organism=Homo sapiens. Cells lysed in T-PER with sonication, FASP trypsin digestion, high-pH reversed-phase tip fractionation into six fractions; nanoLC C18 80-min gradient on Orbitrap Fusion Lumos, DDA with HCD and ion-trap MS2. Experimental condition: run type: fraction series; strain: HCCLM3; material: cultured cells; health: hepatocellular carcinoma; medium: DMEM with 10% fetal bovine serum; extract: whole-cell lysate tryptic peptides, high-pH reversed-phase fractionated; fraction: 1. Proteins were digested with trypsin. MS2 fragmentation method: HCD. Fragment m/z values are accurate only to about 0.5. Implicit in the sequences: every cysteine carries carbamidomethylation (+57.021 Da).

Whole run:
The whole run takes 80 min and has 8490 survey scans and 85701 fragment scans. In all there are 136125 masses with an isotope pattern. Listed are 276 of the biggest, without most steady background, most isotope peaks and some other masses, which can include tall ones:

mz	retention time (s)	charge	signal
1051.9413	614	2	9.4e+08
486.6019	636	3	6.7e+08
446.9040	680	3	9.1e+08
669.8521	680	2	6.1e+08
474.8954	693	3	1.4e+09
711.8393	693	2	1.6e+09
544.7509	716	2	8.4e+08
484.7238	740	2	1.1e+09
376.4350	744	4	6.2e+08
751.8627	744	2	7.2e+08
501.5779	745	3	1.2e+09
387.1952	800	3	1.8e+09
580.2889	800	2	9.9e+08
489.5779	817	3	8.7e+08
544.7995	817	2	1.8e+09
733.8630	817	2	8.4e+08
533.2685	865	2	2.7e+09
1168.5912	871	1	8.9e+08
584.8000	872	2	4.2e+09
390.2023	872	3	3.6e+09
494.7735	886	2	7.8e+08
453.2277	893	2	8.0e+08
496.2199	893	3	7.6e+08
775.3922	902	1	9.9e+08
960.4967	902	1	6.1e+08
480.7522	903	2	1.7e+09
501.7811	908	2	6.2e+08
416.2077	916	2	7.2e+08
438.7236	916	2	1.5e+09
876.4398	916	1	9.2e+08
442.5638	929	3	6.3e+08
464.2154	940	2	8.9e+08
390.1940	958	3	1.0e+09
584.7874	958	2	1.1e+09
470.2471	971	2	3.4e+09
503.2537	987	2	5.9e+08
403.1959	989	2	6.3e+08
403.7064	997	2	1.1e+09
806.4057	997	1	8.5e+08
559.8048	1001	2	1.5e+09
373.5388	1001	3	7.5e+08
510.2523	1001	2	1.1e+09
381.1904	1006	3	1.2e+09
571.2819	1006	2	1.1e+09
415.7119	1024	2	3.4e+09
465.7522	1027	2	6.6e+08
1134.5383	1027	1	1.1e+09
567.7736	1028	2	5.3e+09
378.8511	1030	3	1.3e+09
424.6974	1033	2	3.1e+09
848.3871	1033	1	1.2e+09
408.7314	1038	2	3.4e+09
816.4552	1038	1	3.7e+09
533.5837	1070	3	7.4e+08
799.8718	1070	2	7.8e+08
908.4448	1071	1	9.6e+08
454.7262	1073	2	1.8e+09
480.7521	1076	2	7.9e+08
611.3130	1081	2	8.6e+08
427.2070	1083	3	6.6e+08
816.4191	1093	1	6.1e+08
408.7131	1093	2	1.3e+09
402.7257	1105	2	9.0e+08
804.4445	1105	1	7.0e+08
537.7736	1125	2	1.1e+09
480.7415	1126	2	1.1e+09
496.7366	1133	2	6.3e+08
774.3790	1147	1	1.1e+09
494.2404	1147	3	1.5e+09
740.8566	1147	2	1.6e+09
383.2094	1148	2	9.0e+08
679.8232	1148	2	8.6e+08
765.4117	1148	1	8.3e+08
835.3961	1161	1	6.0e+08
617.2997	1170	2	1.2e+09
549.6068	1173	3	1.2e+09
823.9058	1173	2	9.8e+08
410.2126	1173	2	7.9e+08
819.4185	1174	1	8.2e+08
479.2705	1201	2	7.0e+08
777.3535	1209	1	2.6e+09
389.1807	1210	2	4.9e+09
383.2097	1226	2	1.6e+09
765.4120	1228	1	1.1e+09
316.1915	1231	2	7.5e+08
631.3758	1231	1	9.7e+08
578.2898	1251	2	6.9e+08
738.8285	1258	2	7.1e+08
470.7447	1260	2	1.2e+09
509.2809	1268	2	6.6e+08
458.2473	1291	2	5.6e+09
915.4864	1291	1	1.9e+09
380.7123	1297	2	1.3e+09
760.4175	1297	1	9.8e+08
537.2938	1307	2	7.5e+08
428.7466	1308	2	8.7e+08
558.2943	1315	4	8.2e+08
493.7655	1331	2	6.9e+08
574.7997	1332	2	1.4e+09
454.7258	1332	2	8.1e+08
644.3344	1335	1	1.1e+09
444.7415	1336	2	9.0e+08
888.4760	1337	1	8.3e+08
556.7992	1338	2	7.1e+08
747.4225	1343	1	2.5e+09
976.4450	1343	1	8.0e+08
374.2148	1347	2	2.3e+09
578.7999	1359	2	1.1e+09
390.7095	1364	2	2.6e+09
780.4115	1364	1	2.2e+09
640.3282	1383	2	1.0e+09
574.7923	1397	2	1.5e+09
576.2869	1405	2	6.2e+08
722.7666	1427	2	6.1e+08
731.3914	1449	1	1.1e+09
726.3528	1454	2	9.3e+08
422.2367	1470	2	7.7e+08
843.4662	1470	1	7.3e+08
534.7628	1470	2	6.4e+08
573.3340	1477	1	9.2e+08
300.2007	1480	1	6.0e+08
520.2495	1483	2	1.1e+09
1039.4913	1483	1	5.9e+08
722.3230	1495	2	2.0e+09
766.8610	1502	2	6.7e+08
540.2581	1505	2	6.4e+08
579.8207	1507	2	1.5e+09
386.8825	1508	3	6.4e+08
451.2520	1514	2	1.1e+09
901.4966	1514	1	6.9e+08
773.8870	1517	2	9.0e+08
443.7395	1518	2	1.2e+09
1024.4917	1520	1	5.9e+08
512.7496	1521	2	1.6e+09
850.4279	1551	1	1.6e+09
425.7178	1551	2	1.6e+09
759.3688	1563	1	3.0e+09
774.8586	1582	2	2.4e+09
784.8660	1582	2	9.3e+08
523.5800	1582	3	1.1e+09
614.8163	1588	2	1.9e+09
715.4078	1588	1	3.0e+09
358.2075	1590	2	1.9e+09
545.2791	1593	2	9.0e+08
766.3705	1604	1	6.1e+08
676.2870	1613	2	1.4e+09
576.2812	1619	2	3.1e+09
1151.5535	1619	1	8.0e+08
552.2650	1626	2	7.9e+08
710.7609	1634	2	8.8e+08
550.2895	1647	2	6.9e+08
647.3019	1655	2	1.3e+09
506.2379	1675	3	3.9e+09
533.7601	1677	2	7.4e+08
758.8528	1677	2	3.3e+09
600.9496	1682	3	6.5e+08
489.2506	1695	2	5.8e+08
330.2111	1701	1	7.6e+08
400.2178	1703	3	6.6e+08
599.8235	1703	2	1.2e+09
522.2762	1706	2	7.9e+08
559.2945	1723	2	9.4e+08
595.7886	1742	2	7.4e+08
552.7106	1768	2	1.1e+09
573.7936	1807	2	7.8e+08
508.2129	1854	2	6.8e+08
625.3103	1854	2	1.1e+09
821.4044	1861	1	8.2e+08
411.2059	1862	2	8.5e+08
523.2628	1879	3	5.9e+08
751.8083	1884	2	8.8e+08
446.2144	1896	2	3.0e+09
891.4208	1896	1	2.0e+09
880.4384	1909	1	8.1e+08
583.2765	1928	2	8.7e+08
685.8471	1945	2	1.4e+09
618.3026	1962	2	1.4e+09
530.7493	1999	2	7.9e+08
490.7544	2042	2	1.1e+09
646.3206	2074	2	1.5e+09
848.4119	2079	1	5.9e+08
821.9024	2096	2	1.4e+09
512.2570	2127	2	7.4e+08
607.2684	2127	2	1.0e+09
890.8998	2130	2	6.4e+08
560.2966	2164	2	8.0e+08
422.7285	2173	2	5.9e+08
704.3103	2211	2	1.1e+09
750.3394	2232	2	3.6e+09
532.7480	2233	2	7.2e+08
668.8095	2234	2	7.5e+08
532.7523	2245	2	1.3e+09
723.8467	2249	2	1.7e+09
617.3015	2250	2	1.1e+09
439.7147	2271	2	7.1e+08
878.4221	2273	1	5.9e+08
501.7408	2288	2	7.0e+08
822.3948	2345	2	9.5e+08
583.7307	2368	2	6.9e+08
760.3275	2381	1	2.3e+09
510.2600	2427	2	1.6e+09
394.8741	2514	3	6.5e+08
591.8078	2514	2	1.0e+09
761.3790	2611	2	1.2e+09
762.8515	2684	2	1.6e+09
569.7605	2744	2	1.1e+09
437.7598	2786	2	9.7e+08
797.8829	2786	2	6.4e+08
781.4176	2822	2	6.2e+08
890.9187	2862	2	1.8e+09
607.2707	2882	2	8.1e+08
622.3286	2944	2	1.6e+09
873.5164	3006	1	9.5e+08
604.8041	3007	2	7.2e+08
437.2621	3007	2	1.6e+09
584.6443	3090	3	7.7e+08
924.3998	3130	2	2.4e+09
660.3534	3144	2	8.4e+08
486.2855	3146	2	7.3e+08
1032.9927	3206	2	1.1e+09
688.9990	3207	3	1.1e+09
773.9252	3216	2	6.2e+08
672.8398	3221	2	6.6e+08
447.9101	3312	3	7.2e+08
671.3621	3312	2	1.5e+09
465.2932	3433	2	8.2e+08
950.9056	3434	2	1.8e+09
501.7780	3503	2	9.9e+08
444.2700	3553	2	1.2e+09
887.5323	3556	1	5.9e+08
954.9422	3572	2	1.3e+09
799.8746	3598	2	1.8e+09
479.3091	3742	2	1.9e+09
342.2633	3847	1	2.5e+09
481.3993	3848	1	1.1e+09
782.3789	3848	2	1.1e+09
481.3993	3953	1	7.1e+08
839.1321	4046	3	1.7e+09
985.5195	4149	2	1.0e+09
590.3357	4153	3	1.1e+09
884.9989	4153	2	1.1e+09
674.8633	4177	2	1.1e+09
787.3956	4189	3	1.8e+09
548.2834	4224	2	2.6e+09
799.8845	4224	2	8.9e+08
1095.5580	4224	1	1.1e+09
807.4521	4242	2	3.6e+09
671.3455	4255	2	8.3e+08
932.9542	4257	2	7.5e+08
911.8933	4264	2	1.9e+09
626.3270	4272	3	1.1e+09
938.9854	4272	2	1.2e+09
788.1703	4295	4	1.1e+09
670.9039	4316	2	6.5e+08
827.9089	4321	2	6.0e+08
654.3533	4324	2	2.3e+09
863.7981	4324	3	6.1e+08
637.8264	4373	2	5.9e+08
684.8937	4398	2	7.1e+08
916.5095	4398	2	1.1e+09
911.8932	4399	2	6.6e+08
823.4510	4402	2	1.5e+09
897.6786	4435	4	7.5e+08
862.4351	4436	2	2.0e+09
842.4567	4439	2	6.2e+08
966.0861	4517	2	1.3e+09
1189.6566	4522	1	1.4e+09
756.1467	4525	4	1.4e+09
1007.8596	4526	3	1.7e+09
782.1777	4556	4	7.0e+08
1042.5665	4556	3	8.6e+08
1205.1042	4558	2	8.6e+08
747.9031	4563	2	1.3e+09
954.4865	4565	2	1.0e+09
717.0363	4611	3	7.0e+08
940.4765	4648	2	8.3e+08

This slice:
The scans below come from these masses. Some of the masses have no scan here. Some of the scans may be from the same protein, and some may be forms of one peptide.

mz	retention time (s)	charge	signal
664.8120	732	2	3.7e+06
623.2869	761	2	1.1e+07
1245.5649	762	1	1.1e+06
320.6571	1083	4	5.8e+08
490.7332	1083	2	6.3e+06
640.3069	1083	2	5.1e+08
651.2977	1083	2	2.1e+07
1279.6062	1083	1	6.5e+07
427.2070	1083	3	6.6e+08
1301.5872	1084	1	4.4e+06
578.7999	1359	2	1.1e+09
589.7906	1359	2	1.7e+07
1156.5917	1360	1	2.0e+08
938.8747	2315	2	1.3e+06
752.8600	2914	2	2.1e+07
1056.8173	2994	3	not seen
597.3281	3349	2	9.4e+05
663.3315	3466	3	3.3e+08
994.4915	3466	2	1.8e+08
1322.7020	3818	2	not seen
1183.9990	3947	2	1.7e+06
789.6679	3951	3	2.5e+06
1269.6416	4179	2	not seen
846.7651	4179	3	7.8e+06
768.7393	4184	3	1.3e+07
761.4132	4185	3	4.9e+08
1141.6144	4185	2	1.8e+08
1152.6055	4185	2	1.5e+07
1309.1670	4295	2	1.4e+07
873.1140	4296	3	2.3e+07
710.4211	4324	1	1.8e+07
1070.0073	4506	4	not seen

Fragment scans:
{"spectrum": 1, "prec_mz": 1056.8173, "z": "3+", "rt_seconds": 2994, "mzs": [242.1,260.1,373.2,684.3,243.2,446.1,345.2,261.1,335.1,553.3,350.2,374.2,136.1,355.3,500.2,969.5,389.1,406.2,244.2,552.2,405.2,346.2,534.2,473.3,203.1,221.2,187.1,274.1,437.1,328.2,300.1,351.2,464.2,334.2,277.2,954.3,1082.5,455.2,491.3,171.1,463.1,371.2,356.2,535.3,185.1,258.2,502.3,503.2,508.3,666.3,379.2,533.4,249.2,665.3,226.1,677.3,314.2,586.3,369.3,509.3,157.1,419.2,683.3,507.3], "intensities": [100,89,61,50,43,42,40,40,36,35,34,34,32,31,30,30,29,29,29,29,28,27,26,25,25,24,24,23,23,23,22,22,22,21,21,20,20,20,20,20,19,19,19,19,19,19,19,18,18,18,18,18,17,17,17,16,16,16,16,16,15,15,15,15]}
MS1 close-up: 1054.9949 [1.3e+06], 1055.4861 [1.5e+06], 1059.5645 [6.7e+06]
Proposed sequence: DSDQVAQSDGEESPAAEEQLLGEHIKEEK [probable]
Annotated peaks:
| m/z | ion |
|---|---|
| 405.2 | y3 |
| 533.4 | y4 |
| 969.5 | y8 |
| 1082.5 | y9 |
| 203.1 | b2 |
| 446.1 | b4 |
| 185.1 | b2-H2O |
| 300.1 | b3-H2O |

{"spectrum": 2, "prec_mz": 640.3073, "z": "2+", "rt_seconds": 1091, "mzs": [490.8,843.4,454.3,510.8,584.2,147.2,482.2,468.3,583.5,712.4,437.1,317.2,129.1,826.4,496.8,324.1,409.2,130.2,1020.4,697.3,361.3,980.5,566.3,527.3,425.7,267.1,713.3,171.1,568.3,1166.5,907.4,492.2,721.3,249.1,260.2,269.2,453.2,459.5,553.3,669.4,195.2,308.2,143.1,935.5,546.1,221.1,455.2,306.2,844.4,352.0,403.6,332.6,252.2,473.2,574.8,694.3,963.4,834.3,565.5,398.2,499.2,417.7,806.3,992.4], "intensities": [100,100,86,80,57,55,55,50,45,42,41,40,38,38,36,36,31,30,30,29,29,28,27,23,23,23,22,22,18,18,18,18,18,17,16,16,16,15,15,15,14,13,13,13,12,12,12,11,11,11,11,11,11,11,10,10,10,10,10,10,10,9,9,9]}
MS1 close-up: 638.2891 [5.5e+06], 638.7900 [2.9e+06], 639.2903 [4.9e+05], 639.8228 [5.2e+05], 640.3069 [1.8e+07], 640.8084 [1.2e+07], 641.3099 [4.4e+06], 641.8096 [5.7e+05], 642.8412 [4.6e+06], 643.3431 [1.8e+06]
Proposed sequence: IGEHMEEHGIK [secure]
Annotated peaks:
| m/z | ion |
|---|---|
| 147.2 | y1 |
| 260.2 | y2 |
| 317.2 | y3 |
| 454.3 | y4 |
| 712.4 | y6 |
| 843.4 | y7 |
| 980.5 | y8 |
| 490.8 | y8++ |
| 1166.5 | y10 |
| 584.2 | y10++ |
| 171.1 | b2 |
| 437.1 | b4 |
| 568.3 | b5 |
| 697.3 | b6 |
| 826.4 | b7 |
| 963.4 | b8 |
| 1020.4 | b9 |
| 510.8 | b9++ |
| 129.1 | y1-H2O |
| 566.3 | y5-NH3 |
| 143.1 | a2 |
| 409.2 | a4 |
| 935.5 | a8 |
| 992.4 | a9 |
| 455.2 | y4 iso1 |
| 713.3 | y6 iso1 |
| 844.4 | y7 iso1 |

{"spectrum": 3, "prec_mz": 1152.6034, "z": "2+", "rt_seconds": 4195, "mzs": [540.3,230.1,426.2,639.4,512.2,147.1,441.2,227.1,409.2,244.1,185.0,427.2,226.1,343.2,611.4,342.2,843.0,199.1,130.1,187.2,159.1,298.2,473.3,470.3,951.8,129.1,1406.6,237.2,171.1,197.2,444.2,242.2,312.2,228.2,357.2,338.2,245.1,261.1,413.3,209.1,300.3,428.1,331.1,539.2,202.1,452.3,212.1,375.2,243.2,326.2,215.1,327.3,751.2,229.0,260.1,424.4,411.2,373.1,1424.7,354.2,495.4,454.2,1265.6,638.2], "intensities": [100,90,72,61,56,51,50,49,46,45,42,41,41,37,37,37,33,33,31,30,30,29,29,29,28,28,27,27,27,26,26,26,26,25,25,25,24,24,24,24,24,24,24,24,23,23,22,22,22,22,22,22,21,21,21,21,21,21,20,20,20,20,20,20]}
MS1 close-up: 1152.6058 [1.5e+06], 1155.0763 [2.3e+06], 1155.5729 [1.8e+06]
Proposed sequence: VVGFHVLGPNAGEVTQGFAAALK and a sodium ion in place of a proton (+21.982 Da), position not fixed by the fragments [uncertain]
Annotated peaks:
| m/z | ion |
|---|---|
| 147.1 | y1 |
| 260.1 | y2 |
| 331.1 | y3 |
| 473.3 | y5 |
| 199.1 | b2 |
| 540.3 | b5 |
| 639.4 | b6 |
| 843.0 | b17++ |
| 129.1 | y1-H2O |
| 242.2 | y2-H2O |
| 171.1 | a2 |
| 375.2 | a4 |
| 512.2 | a5 |
| 611.4 | a6 |

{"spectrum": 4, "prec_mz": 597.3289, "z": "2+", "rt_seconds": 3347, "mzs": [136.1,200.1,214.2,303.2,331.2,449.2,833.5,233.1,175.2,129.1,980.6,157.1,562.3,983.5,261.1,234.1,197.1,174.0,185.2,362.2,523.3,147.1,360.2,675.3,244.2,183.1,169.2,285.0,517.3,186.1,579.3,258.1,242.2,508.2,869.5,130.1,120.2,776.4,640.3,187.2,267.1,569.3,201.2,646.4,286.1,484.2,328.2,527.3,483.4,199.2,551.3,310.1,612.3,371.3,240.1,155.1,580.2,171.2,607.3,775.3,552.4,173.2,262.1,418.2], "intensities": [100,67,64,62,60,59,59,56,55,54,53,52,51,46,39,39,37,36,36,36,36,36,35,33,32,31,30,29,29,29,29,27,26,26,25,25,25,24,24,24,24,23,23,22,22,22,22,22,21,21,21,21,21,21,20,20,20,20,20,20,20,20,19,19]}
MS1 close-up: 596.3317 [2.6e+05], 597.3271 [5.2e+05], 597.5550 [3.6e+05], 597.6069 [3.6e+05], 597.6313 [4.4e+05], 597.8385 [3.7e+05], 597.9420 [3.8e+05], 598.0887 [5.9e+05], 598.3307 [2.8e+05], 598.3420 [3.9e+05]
Proposed sequence: VNFGTLLSSQK [secure]
Annotated peaks:
| m/z | ion |
|---|---|
| 147.1 | y1 |
| 362.2 | y3 |
| 449.2 | y4 |
| 562.3 | y5 |
| 675.3 | y6 |
| 776.4 | y7 |
| 833.5 | y8 |
| 980.6 | y9 |
| 214.2 | b2 |
| 418.2 | b4 |
| 129.1 | y1-H2O |

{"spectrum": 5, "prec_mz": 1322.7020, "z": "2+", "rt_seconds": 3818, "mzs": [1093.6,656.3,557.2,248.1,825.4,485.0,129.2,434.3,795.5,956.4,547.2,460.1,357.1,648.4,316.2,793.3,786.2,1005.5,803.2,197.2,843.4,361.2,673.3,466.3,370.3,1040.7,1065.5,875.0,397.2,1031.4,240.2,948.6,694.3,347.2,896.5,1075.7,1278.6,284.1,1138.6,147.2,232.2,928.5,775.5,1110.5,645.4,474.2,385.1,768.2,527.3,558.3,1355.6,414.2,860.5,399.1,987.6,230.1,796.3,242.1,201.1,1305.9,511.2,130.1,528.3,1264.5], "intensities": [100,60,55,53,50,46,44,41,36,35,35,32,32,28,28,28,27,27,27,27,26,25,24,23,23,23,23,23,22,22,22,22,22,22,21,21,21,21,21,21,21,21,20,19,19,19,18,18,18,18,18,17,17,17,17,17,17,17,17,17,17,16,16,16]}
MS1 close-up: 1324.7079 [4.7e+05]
Proposed sequence: KQLDSTIGIHPVCAEVFTTLSVTK [secure]
Annotated peaks:
| m/z | ion |
|---|---|
| 147.2 | y1 |
| 248.1 | y2 |
| 347.2 | y3 |
| 434.3 | y4 |
| 547.2 | y5 |
| 648.4 | y6 |
| 896.5 | y8 |
| 1355.6 | y12 |
| 370.3 | b3 |
| 485.0 | b4 |
| 673.3 | b6 |
| 786.2 | b7 |
| 843.4 | b8 |
| 956.4 | b9 |
| 1093.6 | b10 |
| 948.6 | b17++ |
| 129.2 | y1-H2O |
| 230.1 | y2-H2O |
| 240.2 | b2-NH3 |
| 656.3 | b6-NH3 |
| 1075.7 | b10-H2O |
| 928.5 | a9 |
| 1065.5 | a10 |
| 645.4 | a6 or b12++ |
| 825.4 | b8-H2O or b15++ |

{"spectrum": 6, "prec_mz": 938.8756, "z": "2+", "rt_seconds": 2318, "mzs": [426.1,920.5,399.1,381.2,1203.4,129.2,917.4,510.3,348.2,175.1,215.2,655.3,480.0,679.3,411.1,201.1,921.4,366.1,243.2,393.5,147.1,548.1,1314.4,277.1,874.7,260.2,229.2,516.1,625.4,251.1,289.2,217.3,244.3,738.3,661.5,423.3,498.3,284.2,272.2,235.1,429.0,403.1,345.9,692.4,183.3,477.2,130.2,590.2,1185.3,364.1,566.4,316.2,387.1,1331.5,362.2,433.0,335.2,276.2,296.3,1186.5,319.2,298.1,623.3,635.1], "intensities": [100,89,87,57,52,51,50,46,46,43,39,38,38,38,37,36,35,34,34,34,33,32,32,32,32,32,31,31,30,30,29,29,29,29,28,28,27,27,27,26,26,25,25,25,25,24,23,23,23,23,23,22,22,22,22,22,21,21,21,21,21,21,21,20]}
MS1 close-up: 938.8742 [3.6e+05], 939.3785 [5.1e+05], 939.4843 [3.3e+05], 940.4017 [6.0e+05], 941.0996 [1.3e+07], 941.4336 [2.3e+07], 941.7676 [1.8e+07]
Proposed sequence: [Gln->pyro-Glu]-QATDFQGNDFDNDHNR [secure]
Annotated peaks:
| m/z | ion |
|---|---|
| 175.1 | y1 |
| 289.2 | y2 |
| 426.1 | y3 |
| 655.3 | y5 |
| 917.4 | y7 |
| 1203.4 | y10 |
| 1331.5 | y11 |
| 284.2 | b3 |
| 399.1 | b4 |
| 272.2 | y2-NH3 |

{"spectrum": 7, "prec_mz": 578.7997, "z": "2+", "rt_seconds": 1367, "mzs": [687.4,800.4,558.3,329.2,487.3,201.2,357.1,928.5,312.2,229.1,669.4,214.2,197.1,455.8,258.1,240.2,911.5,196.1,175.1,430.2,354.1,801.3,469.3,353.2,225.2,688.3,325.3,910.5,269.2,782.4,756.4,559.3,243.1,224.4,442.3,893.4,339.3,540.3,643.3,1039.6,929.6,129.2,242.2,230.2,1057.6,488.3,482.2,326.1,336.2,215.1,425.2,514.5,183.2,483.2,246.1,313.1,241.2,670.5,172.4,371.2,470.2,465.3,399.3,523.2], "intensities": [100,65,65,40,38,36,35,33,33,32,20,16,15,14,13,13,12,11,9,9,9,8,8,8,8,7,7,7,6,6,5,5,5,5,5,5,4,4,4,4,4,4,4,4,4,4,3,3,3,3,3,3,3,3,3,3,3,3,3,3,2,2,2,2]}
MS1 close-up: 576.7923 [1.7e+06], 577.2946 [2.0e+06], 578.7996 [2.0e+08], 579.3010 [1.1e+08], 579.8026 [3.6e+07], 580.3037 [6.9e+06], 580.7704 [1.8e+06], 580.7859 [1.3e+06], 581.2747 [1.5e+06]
Proposed sequence: VEQIEAGTPGR [secure]
Annotated peaks:
| m/z | ion |
|---|---|
| 175.1 | y1 |
| 430.2 | y4 |
| 487.3 | y5 |
| 558.3 | y6 |
| 687.4 | y7 |
| 800.4 | y8 |
| 928.5 | y9 |
| 1057.6 | y10 |
| 229.1 | b2 |
| 357.1 | b3 |
| 214.2 | y2-H2O |
| 312.2 | y3-NH3 |
| 469.3 | y5-H2O |
| 540.3 | y6-H2O |
| 669.4 | y7-H2O |
| 782.4 | y8-H2O |
| 910.5 | y9-H2O |
| 911.5 | y9-NH3 |
| 455.8 | y9-H2O++ |
| 1039.6 | y10-H2O |
| 201.2 | a2 |
| 442.3 | a4 |
| 329.2 | y3 or a3 |
| 488.3 | y5 iso1 |
| 559.3 | y6 iso1 |
| 670.5 | y7-H2O iso1 |
| 688.3 | y7 iso1 |
| 801.3 | y8 iso1 |
| 929.6 | y9 iso1 |

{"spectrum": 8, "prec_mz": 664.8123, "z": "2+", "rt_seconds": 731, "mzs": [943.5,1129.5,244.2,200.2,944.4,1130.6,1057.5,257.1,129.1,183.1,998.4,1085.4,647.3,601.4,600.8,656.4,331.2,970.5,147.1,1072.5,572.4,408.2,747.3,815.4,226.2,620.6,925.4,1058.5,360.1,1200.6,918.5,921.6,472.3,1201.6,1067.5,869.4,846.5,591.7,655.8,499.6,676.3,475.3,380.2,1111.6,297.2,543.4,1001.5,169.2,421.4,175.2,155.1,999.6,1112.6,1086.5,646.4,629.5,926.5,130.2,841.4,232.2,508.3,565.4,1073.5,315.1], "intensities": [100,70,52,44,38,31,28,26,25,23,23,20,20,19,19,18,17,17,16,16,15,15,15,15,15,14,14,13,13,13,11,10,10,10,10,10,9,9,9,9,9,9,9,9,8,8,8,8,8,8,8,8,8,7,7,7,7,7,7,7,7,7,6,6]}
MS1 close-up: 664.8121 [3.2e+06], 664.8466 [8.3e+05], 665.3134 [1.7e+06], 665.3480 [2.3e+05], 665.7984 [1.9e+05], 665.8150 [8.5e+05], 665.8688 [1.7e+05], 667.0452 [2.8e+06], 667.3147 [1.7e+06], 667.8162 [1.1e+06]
Proposed sequence: AQGEPVAGHESPK, carrying a sodium ion in place of a proton (+21.982 Da) at an undetermined site [probable]
Annotated peaks:
| m/z | ion |
|---|---|
| 147.1 | y1 |
| 244.2 | y2 |
| 331.2 | y3 |
| 676.3 | y6 |
| 747.3 | y7 |
| 846.5 | y8 |
| 943.5 | y9 |
| 472.3 | y9++ |
| 1072.5 | y10 |
| 1129.5 | y11 |
| 629.5 | y12++ |
| 200.2 | b2 |
| 257.1 | b3 |
| 998.4 | b10 |
| 1085.4 | b11 |
| 543.4 | b11++ |
| 129.1 | y1-H2O |
| 226.2 | y2-H2O |
| 601.4 | y5-H2O |
| 925.4 | y9-H2O |
| 1111.6 | y11-H2O |
| 183.1 | b2-NH3 |
| 1067.5 | b11-H2O |
| 970.5 | a10 |
| 1057.5 | a11 |
| 655.8 | parent-H2O++ |
| 944.4 | y9 iso1 |
| 999.6 | b10 iso1 |
| 1073.5 | y10 iso1 |
| 1086.5 | b11 iso1 |
| 1130.6 | y11 iso1 |

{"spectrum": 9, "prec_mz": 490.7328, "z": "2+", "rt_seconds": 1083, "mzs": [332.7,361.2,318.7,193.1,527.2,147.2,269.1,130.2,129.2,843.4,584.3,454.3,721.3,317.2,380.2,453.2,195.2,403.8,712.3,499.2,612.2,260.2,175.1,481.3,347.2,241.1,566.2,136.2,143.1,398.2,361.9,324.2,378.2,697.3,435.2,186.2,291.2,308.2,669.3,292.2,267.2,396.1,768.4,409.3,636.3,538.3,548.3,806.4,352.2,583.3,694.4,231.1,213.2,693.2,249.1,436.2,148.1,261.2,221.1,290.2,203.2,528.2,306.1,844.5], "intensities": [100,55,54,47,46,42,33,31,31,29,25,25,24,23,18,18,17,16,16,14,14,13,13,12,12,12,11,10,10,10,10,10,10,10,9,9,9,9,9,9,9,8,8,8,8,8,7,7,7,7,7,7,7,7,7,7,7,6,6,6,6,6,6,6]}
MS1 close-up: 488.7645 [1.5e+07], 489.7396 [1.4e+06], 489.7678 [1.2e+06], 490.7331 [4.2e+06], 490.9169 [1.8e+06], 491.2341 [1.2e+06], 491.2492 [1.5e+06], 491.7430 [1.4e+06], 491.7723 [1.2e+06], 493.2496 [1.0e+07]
Relative to scan 2, the neutral mass is about 299.15 Da lighter. The two peak together, so the shorter may have broken off the longer in the ion source. Shared peaks include scan 2's y1, y2, y3, y4, y6 and y7. Shifted by that mass, divided by the ion's charge: that scan's b5 to 269.1 (b2 here), b6 to 398.2 (b3 here), b7 to 527.2 (b4 here), b9 to 721.3 (b6 here), b9++ to 361.2 (b6++ here).
Proposed sequence: HMEEHGIK [secure]
Annotated peaks:
| m/z | ion |
|---|---|
| 147.2 | y1 |
| 260.2 | y2 |
| 317.2 | y3 |
| 454.3 | y4 |
| 583.3 | y5 |
| 712.3 | y6 |
| 843.4 | y7 |
| 269.1 | b2 |
| 398.2 | b3 |
| 527.2 | b4 |
| 332.7 | b5++ |
| 721.3 | b6 |
| 361.2 | b6++ |
| 694.4 | y6-H2O |
| 380.2 | b3-H2O |
| 241.1 | a2 |
| 499.2 | a4 |
| 636.3 | a5 |
| 693.2 | a6 |
| 806.4 | a7 |
| 528.2 | b4 iso1 |
| 844.5 | y7 iso1 |

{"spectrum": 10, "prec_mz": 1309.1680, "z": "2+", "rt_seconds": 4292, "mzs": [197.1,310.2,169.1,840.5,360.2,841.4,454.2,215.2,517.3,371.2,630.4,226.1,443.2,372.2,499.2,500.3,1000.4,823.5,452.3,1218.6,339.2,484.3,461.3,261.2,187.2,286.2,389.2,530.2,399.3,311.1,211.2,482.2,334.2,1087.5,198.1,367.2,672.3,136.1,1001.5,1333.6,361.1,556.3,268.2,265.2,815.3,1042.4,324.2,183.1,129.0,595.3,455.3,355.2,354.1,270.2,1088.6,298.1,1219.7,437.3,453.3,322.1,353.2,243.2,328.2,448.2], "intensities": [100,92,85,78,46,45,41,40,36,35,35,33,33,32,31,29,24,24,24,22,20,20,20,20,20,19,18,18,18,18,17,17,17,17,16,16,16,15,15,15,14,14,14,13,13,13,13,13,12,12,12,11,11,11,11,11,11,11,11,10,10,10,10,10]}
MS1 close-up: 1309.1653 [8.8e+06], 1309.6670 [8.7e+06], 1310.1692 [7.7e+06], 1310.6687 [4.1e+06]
Proposed sequence: LTLAPVYTSPQLDMSCPLLQQNK [secure]
Annotated peaks:
| m/z | ion |
|---|---|
| 261.2 | y2 |
| 389.2 | y3 |
| 517.3 | y4 |
| 630.4 | y5 |
| 840.5 | y7 |
| 1000.4 | y8 |
| 1087.5 | y9 |
| 1218.6 | y10 |
| 1333.6 | y11 |
| 215.2 | b2 |
| 328.2 | b3 |
| 399.3 | b4 |
| 595.3 | b6 |
| 129.0 | y1-H2O |
| 243.2 | y2-H2O |
| 499.2 | y4-H2O |
| 823.5 | y7-NH3 |
| 197.1 | b2-H2O |
| 310.2 | b3-H2O |
| 187.2 | a2 |
| 371.2 | y3-H2O or a4 |
| 136.1 | immonium Y |
| 841.4 | y7 iso1 |
| 1001.5 | y8 iso1 |
| 1088.6 | y9 iso1 |
| 1219.7 | y10 iso1 |

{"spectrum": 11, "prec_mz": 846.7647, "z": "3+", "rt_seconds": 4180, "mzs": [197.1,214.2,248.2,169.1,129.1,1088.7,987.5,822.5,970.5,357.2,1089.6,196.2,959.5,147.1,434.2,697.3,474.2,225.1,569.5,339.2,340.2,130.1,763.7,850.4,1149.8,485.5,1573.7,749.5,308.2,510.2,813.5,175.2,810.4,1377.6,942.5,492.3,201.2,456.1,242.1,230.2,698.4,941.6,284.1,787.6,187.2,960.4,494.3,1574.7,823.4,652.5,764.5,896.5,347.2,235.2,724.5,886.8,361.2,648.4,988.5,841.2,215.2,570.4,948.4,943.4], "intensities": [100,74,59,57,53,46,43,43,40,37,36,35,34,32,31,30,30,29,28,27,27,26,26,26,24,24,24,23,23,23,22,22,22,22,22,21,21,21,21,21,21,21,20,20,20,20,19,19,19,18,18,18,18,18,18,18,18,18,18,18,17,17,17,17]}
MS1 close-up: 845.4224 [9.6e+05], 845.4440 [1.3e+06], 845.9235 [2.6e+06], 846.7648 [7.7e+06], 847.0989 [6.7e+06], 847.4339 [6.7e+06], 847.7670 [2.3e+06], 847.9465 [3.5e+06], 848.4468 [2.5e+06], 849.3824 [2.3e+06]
Against scan 5, this peptide measures about 106.12 Da lighter. Shared peaks include that scan's y1, y2, y3, y4, y6 and y8.
Proposed sequence: QLDSTIGIHPVCAEVFTTLSVTK, carrying a sodium ion in place of a proton (+21.982 Da) at an undetermined site [probable]
Annotated peaks:
| m/z | ion |
|---|---|
| 147.1 | y1 |
| 248.2 | y2 |
| 347.2 | y3 |
| 434.2 | y4 |
| 648.4 | y6 |
| 749.5 | y7 |
| 896.5 | y8 |
| 1377.6 | y12 |
| 1573.7 | y14 |
| 787.6 | y14++ |
| 242.1 | b2 |
| 357.2 | b3 |
| 129.1 | y1-H2O |
| 230.2 | y2-H2O |
| 225.1 | b2-NH3 |
| 339.2 | b3-H2O |
| 810.4 | b8-H2O |
| 948.4 | b9-NH3 |
| 652.5 | b12-H2O++ |
| 987.5 | b18-H2O++ |
| 214.2 | a2 |
| 697.3 | b13++ or b7-H2O |
| 841.2 | parent-H2O+++ |
| 1574.7 | y14 iso1 |

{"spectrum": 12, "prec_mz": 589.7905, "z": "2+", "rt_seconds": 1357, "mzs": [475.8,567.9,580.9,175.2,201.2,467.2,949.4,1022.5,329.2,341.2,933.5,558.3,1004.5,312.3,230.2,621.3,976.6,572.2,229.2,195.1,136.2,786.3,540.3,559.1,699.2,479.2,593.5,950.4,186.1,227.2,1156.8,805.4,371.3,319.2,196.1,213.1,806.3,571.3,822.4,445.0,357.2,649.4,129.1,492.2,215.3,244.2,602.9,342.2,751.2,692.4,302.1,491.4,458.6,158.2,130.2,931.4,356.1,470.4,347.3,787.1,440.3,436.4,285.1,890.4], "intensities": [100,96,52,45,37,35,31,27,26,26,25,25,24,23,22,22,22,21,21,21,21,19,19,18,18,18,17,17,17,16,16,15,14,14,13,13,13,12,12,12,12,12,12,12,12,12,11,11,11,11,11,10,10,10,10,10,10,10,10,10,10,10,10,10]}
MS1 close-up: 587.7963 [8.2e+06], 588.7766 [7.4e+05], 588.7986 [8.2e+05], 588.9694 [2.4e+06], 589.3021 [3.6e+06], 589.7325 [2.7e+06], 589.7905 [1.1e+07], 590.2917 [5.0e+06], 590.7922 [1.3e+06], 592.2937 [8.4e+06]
Relative to scan 7, the neutral mass is about 21.98 Da heavier. The peaks in common include scan 7's b2, b3, y1 and y6. Moved by the same mass: that scan's y8 to 822.4.
Proposed sequence: VEQIEAGTPGR and a sodium ion in place of a proton (+21.982 Da), position not fixed by the fragments [probable]
Annotated peaks:
| m/z | ion |
|---|---|
| 175.2 | y1 |
| 244.2 | y5++ |
| 558.3 | y6 |
| 822.4 | y8 |
| 475.8 | y9++ |
| 229.2 | b2 |
| 357.2 | b3 |
| 621.3 | b5 |
| 692.4 | b6 |
| 1004.5 | b10 |
| 805.4 | y8-NH3 |
| 201.2 | a2 |
| 329.2 | y3 or a3 |
| 540.3 | y6-H2O or y10++ |
| 580.9 | parent-H2O++ |

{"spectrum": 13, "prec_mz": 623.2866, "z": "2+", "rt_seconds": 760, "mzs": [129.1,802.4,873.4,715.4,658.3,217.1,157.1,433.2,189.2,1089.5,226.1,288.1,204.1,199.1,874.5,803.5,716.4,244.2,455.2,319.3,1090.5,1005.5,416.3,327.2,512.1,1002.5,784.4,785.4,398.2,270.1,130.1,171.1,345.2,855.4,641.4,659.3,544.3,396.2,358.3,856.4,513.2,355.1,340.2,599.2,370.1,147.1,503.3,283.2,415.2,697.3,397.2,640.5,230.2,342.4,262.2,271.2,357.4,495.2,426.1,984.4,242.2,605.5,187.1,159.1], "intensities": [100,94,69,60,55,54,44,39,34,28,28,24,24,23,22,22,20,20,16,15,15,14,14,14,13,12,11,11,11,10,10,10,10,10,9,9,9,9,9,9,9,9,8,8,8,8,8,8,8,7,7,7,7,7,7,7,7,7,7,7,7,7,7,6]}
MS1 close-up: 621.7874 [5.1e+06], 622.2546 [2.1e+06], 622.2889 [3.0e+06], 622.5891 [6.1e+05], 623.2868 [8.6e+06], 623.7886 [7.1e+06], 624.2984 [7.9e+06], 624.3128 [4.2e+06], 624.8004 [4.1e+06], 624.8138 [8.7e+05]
Proposed sequence: GVSEASGPQNDGK [secure]
Annotated peaks:
| m/z | ion |
|---|---|
| 147.1 | y1 |
| 204.1 | y2 |
| 319.3 | y3 |
| 433.2 | y4 |
| 658.3 | y6 |
| 715.4 | y7 |
| 358.3 | y7++ |
| 802.4 | y8 |
| 873.4 | y9 |
| 1002.5 | y10 |
| 1089.5 | y11 |
| 157.1 | b2 |
| 244.2 | b3 |
| 187.1 | y2-NH3 |
| 415.2 | y4-H2O |
| 544.3 | y5-NH3 |
| 697.3 | y7-H2O |
| 855.4 | y9-H2O |
| 984.4 | y10-H2O |
| 226.1 | b3-H2O |
| 426.1 | b5-H2O |
| 129.1 | a2 |
| 345.2 | a4 |
| 416.3 | a5 |
| 659.3 | y6 iso1 |
| 716.4 | y7 iso1 |
| 803.5 | y8 iso1 |
| 874.5 | y9 iso1 |
| 1090.5 | y11 iso1 |

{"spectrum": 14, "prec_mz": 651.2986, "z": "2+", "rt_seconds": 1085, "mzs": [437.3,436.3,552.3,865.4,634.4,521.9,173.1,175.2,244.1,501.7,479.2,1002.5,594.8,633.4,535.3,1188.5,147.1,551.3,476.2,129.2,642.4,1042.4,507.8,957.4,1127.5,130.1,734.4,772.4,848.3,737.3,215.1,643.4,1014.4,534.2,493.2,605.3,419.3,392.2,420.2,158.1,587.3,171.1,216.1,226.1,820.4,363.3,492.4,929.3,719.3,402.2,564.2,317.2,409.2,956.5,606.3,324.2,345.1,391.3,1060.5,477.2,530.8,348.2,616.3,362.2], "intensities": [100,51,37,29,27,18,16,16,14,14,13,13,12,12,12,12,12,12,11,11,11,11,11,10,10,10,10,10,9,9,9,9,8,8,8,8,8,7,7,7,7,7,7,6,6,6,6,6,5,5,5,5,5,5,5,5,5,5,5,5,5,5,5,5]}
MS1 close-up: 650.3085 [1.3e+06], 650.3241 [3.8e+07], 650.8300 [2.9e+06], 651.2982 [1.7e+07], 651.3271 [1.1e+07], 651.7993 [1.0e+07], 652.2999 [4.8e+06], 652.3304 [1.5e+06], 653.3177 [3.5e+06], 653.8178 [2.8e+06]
Relative to scan 2, this peptide measures about 21.98 Da heavier. The peaks in common include that scan's b2, b4, y1 and y3. Shifted by that mass, divided by the ion's charge: that scan's b7 to 848.3, b9 to 1042.4, b9++ to 521.9, y6 to 734.4, y7 to 865.4.
Proposed sequence: IGEHMEEHGIK plus a sodium ion in place of a proton (+21.982 Da), site not determined [probable]
Annotated peaks:
| m/z | ion |
|---|---|
| 147.1 | y1 |
| 317.2 | y3 |
| 605.3 | y5 |
| 734.4 | y6 |
| 865.4 | y7 |
| 1002.5 | y8 |
| 501.7 | y8++ |
| 1188.5 | y10 |
| 594.8 | y10++ |
| 171.1 | b2 |
| 437.3 | b4 |
| 848.3 | b7 |
| 1042.4 | b9 |
| 521.9 | b9++ |
| 129.2 | y1-H2O |
| 436.3 | y4-H2O |
| 587.3 | y5-H2O |
| 419.3 | b4-H2O |
| 409.2 | a4 |
| 820.4 | a7 |
| 957.4 | a8 |
| 1014.4 | a9 |
| 1127.5 | a10 |
| 642.4 | parent-H2O++ |

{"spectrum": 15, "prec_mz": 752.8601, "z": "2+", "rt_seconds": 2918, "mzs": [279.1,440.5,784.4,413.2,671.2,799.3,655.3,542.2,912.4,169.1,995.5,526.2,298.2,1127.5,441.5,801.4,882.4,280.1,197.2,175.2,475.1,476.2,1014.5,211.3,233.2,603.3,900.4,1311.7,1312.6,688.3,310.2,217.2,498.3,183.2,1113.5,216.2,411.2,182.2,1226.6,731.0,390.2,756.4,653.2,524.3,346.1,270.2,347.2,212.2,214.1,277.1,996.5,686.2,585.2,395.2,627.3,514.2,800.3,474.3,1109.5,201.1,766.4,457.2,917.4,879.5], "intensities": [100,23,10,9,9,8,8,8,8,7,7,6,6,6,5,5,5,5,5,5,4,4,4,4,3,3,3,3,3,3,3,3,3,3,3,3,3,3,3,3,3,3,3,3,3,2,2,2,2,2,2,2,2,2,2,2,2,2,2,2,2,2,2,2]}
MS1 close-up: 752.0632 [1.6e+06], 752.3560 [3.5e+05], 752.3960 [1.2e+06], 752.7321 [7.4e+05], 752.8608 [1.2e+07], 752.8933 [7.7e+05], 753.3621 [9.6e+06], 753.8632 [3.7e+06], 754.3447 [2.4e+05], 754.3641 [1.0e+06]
Proposed sequence: IPVTDEEQTNVPY [secure]
Annotated peaks:
| m/z | ion |
|---|---|
| 182.2 | y1 |
| 279.1 | y2 |
| 211.3 | b2 |
| 310.2 | b3 |
| 411.2 | b4 |
| 526.2 | b5 |
| 655.3 | b6 |
| 784.4 | b7 |
| 912.4 | b8 |
| 1127.5 | b10 |
| 1226.6 | b11 |
| 474.3 | y4-H2O |
| 475.1 | y4-NH3 |
| 766.4 | b7-H2O |
| 995.5 | b9-H2O |
| 1109.5 | b10-H2O |
| 183.2 | a2 |
| 498.3 | a5 |
| 627.3 | a6 |
| 756.4 | a7 |

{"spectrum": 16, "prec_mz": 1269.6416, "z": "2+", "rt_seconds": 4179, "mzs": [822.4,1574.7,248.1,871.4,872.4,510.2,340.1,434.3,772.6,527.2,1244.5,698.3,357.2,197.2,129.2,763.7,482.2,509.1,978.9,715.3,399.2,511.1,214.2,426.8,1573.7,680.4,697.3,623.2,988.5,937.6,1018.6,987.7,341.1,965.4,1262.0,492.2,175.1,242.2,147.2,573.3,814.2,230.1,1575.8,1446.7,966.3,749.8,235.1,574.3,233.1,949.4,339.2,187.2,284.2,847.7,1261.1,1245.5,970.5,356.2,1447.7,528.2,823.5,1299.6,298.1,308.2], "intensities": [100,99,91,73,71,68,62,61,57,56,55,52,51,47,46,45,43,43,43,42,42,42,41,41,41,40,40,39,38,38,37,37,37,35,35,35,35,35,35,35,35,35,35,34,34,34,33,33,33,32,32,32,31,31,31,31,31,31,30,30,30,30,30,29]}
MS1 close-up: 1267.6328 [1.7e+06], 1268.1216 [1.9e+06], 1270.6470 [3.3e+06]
The same neutral mass as scan 11, in a different charge state and at about the same time. Recurring here: scan 11's b2, b3, y1, y2, y4 and y14.
Proposed sequence: QLDSTIGIHPVCAEVFTTLSVTK plus a sodium ion in place of a proton (+21.982 Da), site not determined [probable]
Annotated peaks:
| m/z | ion |
|---|---|
| 147.2 | y1 |
| 248.1 | y2 |
| 434.3 | y4 |
| 1573.7 | y14 |
| 242.2 | b2 |
| 357.2 | b3 |
| 715.3 | b7 |
| 965.4 | b9 |
| 339.2 | b3-H2O |
| 340.1 | b3-NH3 |
| 527.2 | b5-H2O |
| 698.3 | b7-NH3 |
| 214.2 | a2 |

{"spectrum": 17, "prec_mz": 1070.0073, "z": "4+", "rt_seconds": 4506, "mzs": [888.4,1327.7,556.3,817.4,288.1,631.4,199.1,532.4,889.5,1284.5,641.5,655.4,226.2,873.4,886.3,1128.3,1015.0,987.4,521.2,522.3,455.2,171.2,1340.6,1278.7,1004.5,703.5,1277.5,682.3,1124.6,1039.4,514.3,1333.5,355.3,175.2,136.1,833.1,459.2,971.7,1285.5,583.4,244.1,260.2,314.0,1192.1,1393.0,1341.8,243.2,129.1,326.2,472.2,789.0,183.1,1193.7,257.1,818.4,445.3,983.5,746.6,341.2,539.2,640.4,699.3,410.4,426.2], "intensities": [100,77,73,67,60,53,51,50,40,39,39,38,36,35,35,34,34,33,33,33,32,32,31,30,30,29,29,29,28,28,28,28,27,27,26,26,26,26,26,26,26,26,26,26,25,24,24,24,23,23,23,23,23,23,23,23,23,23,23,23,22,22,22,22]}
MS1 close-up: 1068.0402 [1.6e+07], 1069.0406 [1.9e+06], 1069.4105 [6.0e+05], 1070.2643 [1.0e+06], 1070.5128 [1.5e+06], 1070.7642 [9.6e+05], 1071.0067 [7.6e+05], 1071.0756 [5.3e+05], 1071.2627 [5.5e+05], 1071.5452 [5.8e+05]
Proposed sequence: TPQQGAQTSLHCALTEGLEILSGNHFSDCHVAWVSAQAR [secure]
Annotated peaks:
| m/z | ion |
|---|---|
| 175.2 | y1 |
| 445.3 | y4 |
| 532.4 | y5 |
| 631.4 | y6 |
| 817.4 | y7 |
| 888.4 | y8 |
| 987.4 | y9 |
| 1124.6 | y10 |
| 1284.5 | y11 |
| 971.7 | y17++ |
| 1015.0 | y18++ |
| 1128.3 | y20++ |
| 833.1 | y22+++ |
| 1277.5 | y23++ |
| 199.1 | b2 |
| 455.2 | b4 |
| 583.4 | b6 |
| 655.4 | b12++ |
| 514.3 | y5-H2O |
| 171.2 | a2 |
| 1393.0 | y25++ or y38+++ |
| 818.4 | y7 iso1 |
| 889.5 | y8 iso1 |
| 1285.5 | y11 iso1 |

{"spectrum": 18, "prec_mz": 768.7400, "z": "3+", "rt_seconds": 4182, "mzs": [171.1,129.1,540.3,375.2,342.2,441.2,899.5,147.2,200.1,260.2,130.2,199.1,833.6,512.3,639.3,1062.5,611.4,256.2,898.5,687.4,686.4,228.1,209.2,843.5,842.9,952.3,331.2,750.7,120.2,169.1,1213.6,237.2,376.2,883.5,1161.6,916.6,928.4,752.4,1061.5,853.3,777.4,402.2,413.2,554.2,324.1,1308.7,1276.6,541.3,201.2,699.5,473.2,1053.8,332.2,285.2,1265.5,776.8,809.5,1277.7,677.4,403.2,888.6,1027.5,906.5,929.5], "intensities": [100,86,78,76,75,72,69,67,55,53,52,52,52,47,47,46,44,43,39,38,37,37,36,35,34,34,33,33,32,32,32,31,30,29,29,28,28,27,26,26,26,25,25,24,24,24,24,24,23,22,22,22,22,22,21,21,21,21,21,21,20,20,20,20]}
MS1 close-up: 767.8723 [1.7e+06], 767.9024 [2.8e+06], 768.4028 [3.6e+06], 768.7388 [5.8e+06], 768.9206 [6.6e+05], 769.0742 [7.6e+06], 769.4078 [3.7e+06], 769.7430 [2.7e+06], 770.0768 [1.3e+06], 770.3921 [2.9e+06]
Proposed sequence: no peptide assigned

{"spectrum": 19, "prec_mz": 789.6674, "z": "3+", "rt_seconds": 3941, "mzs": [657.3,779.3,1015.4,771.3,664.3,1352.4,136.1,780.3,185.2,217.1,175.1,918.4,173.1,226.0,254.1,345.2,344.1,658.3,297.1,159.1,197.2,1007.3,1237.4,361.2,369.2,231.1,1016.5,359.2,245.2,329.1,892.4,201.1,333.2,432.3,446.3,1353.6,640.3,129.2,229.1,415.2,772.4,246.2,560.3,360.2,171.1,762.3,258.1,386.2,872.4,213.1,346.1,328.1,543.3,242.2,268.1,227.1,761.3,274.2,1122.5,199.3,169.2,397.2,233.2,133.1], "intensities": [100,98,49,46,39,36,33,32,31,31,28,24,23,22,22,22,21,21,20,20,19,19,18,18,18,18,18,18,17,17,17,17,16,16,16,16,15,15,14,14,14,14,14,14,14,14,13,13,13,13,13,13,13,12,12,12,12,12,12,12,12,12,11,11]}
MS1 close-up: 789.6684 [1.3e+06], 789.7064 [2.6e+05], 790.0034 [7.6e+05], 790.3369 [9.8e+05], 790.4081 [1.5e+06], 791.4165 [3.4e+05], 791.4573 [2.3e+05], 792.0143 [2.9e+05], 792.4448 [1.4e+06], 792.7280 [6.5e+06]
Proposed sequence: NRDYDDIDDDDPFNPQAWR [secure]
Annotated peaks:
| m/z | ion |
|---|---|
| 175.1 | y1 |
| 361.2 | y2 |
| 432.3 | y3 |
| 560.3 | y4 |
| 657.3 | y5 |
| 329.1 | y5++ |
| 771.3 | y6 |
| 918.4 | y7 |
| 1015.4 | y8 |
| 664.3 | b5 |
| 779.3 | b6 |
| 892.4 | b7 |
| 1007.3 | b8 |
| 1122.5 | b9 |
| 1237.4 | b10 |
| 1352.4 | b11 |
| 344.1 | y2-NH3 |
| 415.2 | y3-NH3 |
| 254.1 | b2-NH3 |
| 761.3 | b6-H2O |
| 762.3 | b6-NH3 |
| 386.2 | b3 or y6++ |
| 136.1 | immonium Y |
| 159.1 | immonium W |
| 658.3 | y5 iso1 |
| 772.4 | y6 iso1 |
| 780.3 | b6 iso1 |
| 1016.5 | y8 iso1 |

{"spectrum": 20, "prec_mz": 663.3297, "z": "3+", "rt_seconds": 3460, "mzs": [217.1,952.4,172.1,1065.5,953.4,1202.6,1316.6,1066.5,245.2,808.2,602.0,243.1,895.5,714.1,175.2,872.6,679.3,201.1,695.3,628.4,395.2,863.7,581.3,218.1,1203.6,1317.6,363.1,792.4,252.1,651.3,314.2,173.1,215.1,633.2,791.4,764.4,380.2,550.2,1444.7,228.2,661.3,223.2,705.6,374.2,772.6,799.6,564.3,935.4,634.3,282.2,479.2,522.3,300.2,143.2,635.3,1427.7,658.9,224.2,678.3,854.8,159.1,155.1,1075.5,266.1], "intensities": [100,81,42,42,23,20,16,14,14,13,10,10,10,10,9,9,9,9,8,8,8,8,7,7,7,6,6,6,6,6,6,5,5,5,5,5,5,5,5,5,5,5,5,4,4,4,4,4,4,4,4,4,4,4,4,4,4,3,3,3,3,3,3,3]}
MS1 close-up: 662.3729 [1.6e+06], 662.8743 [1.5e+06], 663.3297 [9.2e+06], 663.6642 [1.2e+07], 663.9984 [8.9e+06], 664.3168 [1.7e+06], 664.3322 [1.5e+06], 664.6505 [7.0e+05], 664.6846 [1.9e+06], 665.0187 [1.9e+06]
Proposed sequence: MIEAVQNHIGSLNWGYR [secure]
Annotated peaks:
| m/z | ion |
|---|---|
| 175.2 | y1 |
| 395.2 | y3 |
| 581.3 | y4 |
| 695.3 | y5 |
| 895.5 | y7 |
| 952.4 | y8 |
| 1065.5 | y9 |
| 1202.6 | y10 |
| 602.0 | y10++ |
| 1316.6 | y11 |
| 658.9 | y11++ |
| 1444.7 | y12 |
| 772.6 | y13++ |
| 872.6 | y15++ |
| 245.2 | b2 |
| 374.2 | b3 |
| 564.3 | y4-NH3 |
| 678.3 | y5-NH3 |
| 791.4 | y6-NH3 |
| 1427.7 | y12-NH3 |
| 714.1 | y12-H2O++ |
| 1075.5 | b10-H2O |
| 217.1 | a2 |
| 808.2 | y14++ or y6 |
| 159.1 | immonium W |
| 953.4 | y8 iso1 |
| 1066.5 | y9 iso1 |
| 1203.6 | y10 iso1 |
| 1317.6 | y11 iso1 |

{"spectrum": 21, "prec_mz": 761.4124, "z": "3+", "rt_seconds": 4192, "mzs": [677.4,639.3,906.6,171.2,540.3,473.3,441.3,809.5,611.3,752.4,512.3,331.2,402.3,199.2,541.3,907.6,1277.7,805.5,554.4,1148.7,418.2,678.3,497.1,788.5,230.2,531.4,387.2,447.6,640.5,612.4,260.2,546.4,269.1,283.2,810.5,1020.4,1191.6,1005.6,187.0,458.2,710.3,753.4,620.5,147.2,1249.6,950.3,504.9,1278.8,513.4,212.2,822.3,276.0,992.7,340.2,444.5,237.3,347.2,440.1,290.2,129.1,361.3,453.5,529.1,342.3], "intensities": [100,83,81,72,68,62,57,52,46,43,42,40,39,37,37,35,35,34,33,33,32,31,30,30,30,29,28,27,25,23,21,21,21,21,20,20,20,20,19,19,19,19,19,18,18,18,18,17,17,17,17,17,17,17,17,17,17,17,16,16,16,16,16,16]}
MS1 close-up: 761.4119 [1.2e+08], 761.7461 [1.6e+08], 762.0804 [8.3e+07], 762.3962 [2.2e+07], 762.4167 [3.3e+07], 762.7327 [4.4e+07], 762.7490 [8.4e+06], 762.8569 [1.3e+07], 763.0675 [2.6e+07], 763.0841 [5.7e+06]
Proposed sequence: VVGFHVLGPNAGEVTQGFAAALK [secure]
Annotated peaks:
| m/z | ion |
|---|---|
| 147.2 | y1 |
| 260.2 | y2 |
| 331.2 | y3 |
| 402.3 | y4 |
| 473.3 | y5 |
| 237.3 | y5++ |
| 620.5 | y6 |
| 677.4 | y7 |
| 805.5 | y8 |
| 1005.6 | y10 |
| 1191.6 | y12 |
| 822.3 | y17++ |
| 199.2 | b2 |
| 540.3 | b5 |
| 752.4 | b7 |
| 809.5 | b8 |
| 1020.4 | b10 |
| 546.4 | b11++ |
| 1148.7 | b12 |
| 1277.7 | b13 |
| 171.2 | a2 |
| 992.7 | a10 |
| 639.3 | b6 or b13++ |
| 906.6 | y9 or b9 |
| 678.3 | y7 iso1 |
| 753.4 | b7 iso1 |
| 810.5 | b8 iso1 |
| 1278.8 | b13 iso1 |

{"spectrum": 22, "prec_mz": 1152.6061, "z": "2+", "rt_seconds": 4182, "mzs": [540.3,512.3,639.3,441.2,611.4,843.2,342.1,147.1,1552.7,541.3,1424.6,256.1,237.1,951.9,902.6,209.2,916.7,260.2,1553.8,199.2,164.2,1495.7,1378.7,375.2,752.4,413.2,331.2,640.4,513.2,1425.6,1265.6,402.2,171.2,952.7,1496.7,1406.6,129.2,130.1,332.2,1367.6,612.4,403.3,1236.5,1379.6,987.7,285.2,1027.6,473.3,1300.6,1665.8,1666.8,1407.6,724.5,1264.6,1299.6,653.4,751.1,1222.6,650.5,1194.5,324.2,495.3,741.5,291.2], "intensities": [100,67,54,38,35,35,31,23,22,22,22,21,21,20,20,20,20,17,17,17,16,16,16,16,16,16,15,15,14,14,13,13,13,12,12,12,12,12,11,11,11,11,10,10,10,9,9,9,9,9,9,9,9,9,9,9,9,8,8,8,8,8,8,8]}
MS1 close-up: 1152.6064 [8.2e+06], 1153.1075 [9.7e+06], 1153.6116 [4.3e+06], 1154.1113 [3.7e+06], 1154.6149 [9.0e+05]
Relative to scan 21, the neutral mass is about 21.98 Da heavier. Recurring here: that scan's b2, b5, b7, y1, y2, y3, y4 and y5. Shifted by that mass: that scan's b13 to 1299.6.
Proposed sequence: VVGFHVLGPNAGEVTQGFAAALK and a sodium ion in place of a proton (+21.982 Da), position not fixed by the fragments [probable]
Annotated peaks:
| m/z | ion |
|---|---|
| 147.1 | y1 |
| 260.2 | y2 |
| 331.2 | y3 |
| 402.2 | y4 |
| 473.3 | y5 |
| 1495.7 | y15 |
| 1552.7 | y16 |
| 1665.8 | y17 |
| 199.2 | b2 |
| 256.1 | b3 |
| 540.3 | b5 |
| 639.3 | b6 |
| 752.4 | b7 |
| 1299.6 | b13 |
| 650.5 | b13++ |
| 843.2 | b17++ |
| 171.2 | a2 |
| 375.2 | a4 |
| 512.3 | a5 |
| 611.4 | a6 |
| 541.3 | b5 iso1 |
| 640.4 | b6 iso1 |
| 1496.7 | y15 iso1 |
| 1553.8 | y16 iso1 |

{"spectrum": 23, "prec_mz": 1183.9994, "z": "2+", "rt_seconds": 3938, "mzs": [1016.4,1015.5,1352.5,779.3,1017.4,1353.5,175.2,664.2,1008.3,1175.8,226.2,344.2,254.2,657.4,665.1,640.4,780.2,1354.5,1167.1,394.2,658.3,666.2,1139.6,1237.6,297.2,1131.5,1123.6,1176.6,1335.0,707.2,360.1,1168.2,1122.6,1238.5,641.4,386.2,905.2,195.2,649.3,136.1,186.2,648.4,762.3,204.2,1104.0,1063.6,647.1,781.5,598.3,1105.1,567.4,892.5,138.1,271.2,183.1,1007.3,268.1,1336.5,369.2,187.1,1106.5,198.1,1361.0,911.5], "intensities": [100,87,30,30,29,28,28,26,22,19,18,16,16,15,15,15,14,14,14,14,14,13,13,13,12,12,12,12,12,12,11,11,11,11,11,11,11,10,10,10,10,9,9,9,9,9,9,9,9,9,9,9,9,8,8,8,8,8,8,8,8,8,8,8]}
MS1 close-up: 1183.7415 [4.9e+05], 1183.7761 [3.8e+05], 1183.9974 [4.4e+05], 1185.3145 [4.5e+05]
The same neutral mass as scan 19, at another charge and at about the same time. The peaks in common include scan 19's b7, b8, b9, b10, b11, y1, y5 and y8.
Proposed sequence: NRDYDDIDDDDPFNPQAWR [secure]
Annotated peaks:
| m/z | ion |
|---|---|
| 175.2 | y1 |
| 657.4 | y5 |
| 1015.5 | y8 |
| 271.2 | b2 |
| 386.2 | b3 |
| 664.2 | b5 |
| 779.3 | b6 |
| 892.5 | b7 |
| 1007.3 | b8 |
| 1122.6 | b9 |
| 1237.6 | b10 |
| 1352.5 | b11 |
| 254.2 | b2-NH3 |
| 369.2 | b3-NH3 |
| 762.3 | b6-NH3 |
| 136.1 | immonium Y |
| 665.1 | b5 iso1 |
| 780.2 | b6 iso1 |
| 1238.5 | b10 iso1 |
| 1353.5 | b11 iso1 |

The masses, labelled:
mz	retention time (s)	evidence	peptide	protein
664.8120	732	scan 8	AQGEPVAGHESPK with a sodium ion in place of a proton (+21.982 Da) (unlocalised)	SEC31A
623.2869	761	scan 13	GVSEASGPQNDGK	SSX1 (or a close relative)
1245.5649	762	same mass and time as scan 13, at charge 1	GVSEASGPQNDGK	SSX1 (or a close relative)
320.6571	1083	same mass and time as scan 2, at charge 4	IGEHMEEHGIK	TXNRD1
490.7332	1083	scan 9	HMEEHGIK	TXNRD1
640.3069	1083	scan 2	IGEHMEEHGIK	TXNRD1
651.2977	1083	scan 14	IGEHMEEHGIK and a sodium ion in place of a proton (+21.982 Da), position not fixed by the fragments	TXNRD1
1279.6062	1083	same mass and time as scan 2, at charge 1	IGEHMEEHGIK	TXNRD1
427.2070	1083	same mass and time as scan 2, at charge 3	IGEHMEEHGIK	TXNRD1
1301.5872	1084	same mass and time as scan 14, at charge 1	IGEHMEEHGIK + a sodium ion in place of a proton (+21.982 Da) (site open)	TXNRD1
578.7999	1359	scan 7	VEQIEAGTPGR	TXNRD1
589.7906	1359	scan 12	VEQIEAGTPGR with a sodium ion in place of a proton (+21.982 Da); the site is not settled	TXNRD1
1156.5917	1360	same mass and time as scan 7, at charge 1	VEQIEAGTPGR	TXNRD1
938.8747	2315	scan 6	[Gln->pyro-Glu]-QATDFQGNDFDNDHNR	SSX1
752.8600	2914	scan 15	IPVTDEEQTNVPY	TXNRD1
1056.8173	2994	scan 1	DSDQVAQSDGEESPAAEEQLLGEHIKEEK	SEC31A
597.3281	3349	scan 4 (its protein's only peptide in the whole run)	VNFGTLLSSQK	ESPL1 (rests on one peptide)
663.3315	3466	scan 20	MIEAVQNHIGSLNWGYR	TXNRD1
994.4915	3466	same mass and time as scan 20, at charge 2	MIEAVQNHIGSLNWGYR	TXNRD1
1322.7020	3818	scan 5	KQLDSTIGIHPVCAEVFTTLSVTK	TXNRD1
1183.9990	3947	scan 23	NRDYDDIDDDDPFNPQAWR	TTYH2
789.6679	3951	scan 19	NRDYDDIDDDDPFNPQAWR	TTYH2
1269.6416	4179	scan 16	QLDSTIGIHPVCAEVFTTLSVTK with a sodium ion in place of a proton (+21.982 Da); the site is not settled	TXNRD1
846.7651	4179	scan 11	QLDSTIGIHPVCAEVFTTLSVTK plus a sodium ion in place of a proton (+21.982 Da), site not determined	TXNRD1
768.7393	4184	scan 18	unknown	-
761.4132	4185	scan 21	VVGFHVLGPNAGEVTQGFAAALK	TXNRD1
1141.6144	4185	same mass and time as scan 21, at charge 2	VVGFHVLGPNAGEVTQGFAAALK	TXNRD1
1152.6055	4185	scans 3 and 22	VVGFHVLGPNAGEVTQGFAAALK with a sodium ion in place of a proton (+21.982 Da); the site is not settled	TXNRD1
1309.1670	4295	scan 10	LTLAPVYTSPQLDMSCPLLQQNK	NUP210
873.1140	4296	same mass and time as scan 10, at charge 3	LTLAPVYTSPQLDMSCPLLQQNK	NUP210
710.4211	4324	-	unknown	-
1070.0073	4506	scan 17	TPQQGAQTSLHCALTEGLEILSGNHFSDCHVAWVSAQAR	RDH11

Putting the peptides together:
- Scans 1 and 8: 2 peptides of Protein transport protein Sec31A (SEC31A, O94979). These scans cover residues 520-548 and 789-801 of its 1220 residues.
- Scans 2, 5, 7, 9, 11, 12, 14, 15, 16, 20, 21 and 22: 8 peptides of Thioredoxin reductase 1, cytoplasmic (TXNRD1, Q16881). These scans cover residues 251-267, 386-396, 406-416, 466-478, 585-607 and 613-636 of its 649 residues. Scan 3 may belong here too.
- Scans 6 and 13: 2 peptides of Protein SSX1 (SSX1, Q16384). These scans cover residues 75-90 and 125-137 of its 188 residues. 1 of the peptides could also come from a close relative.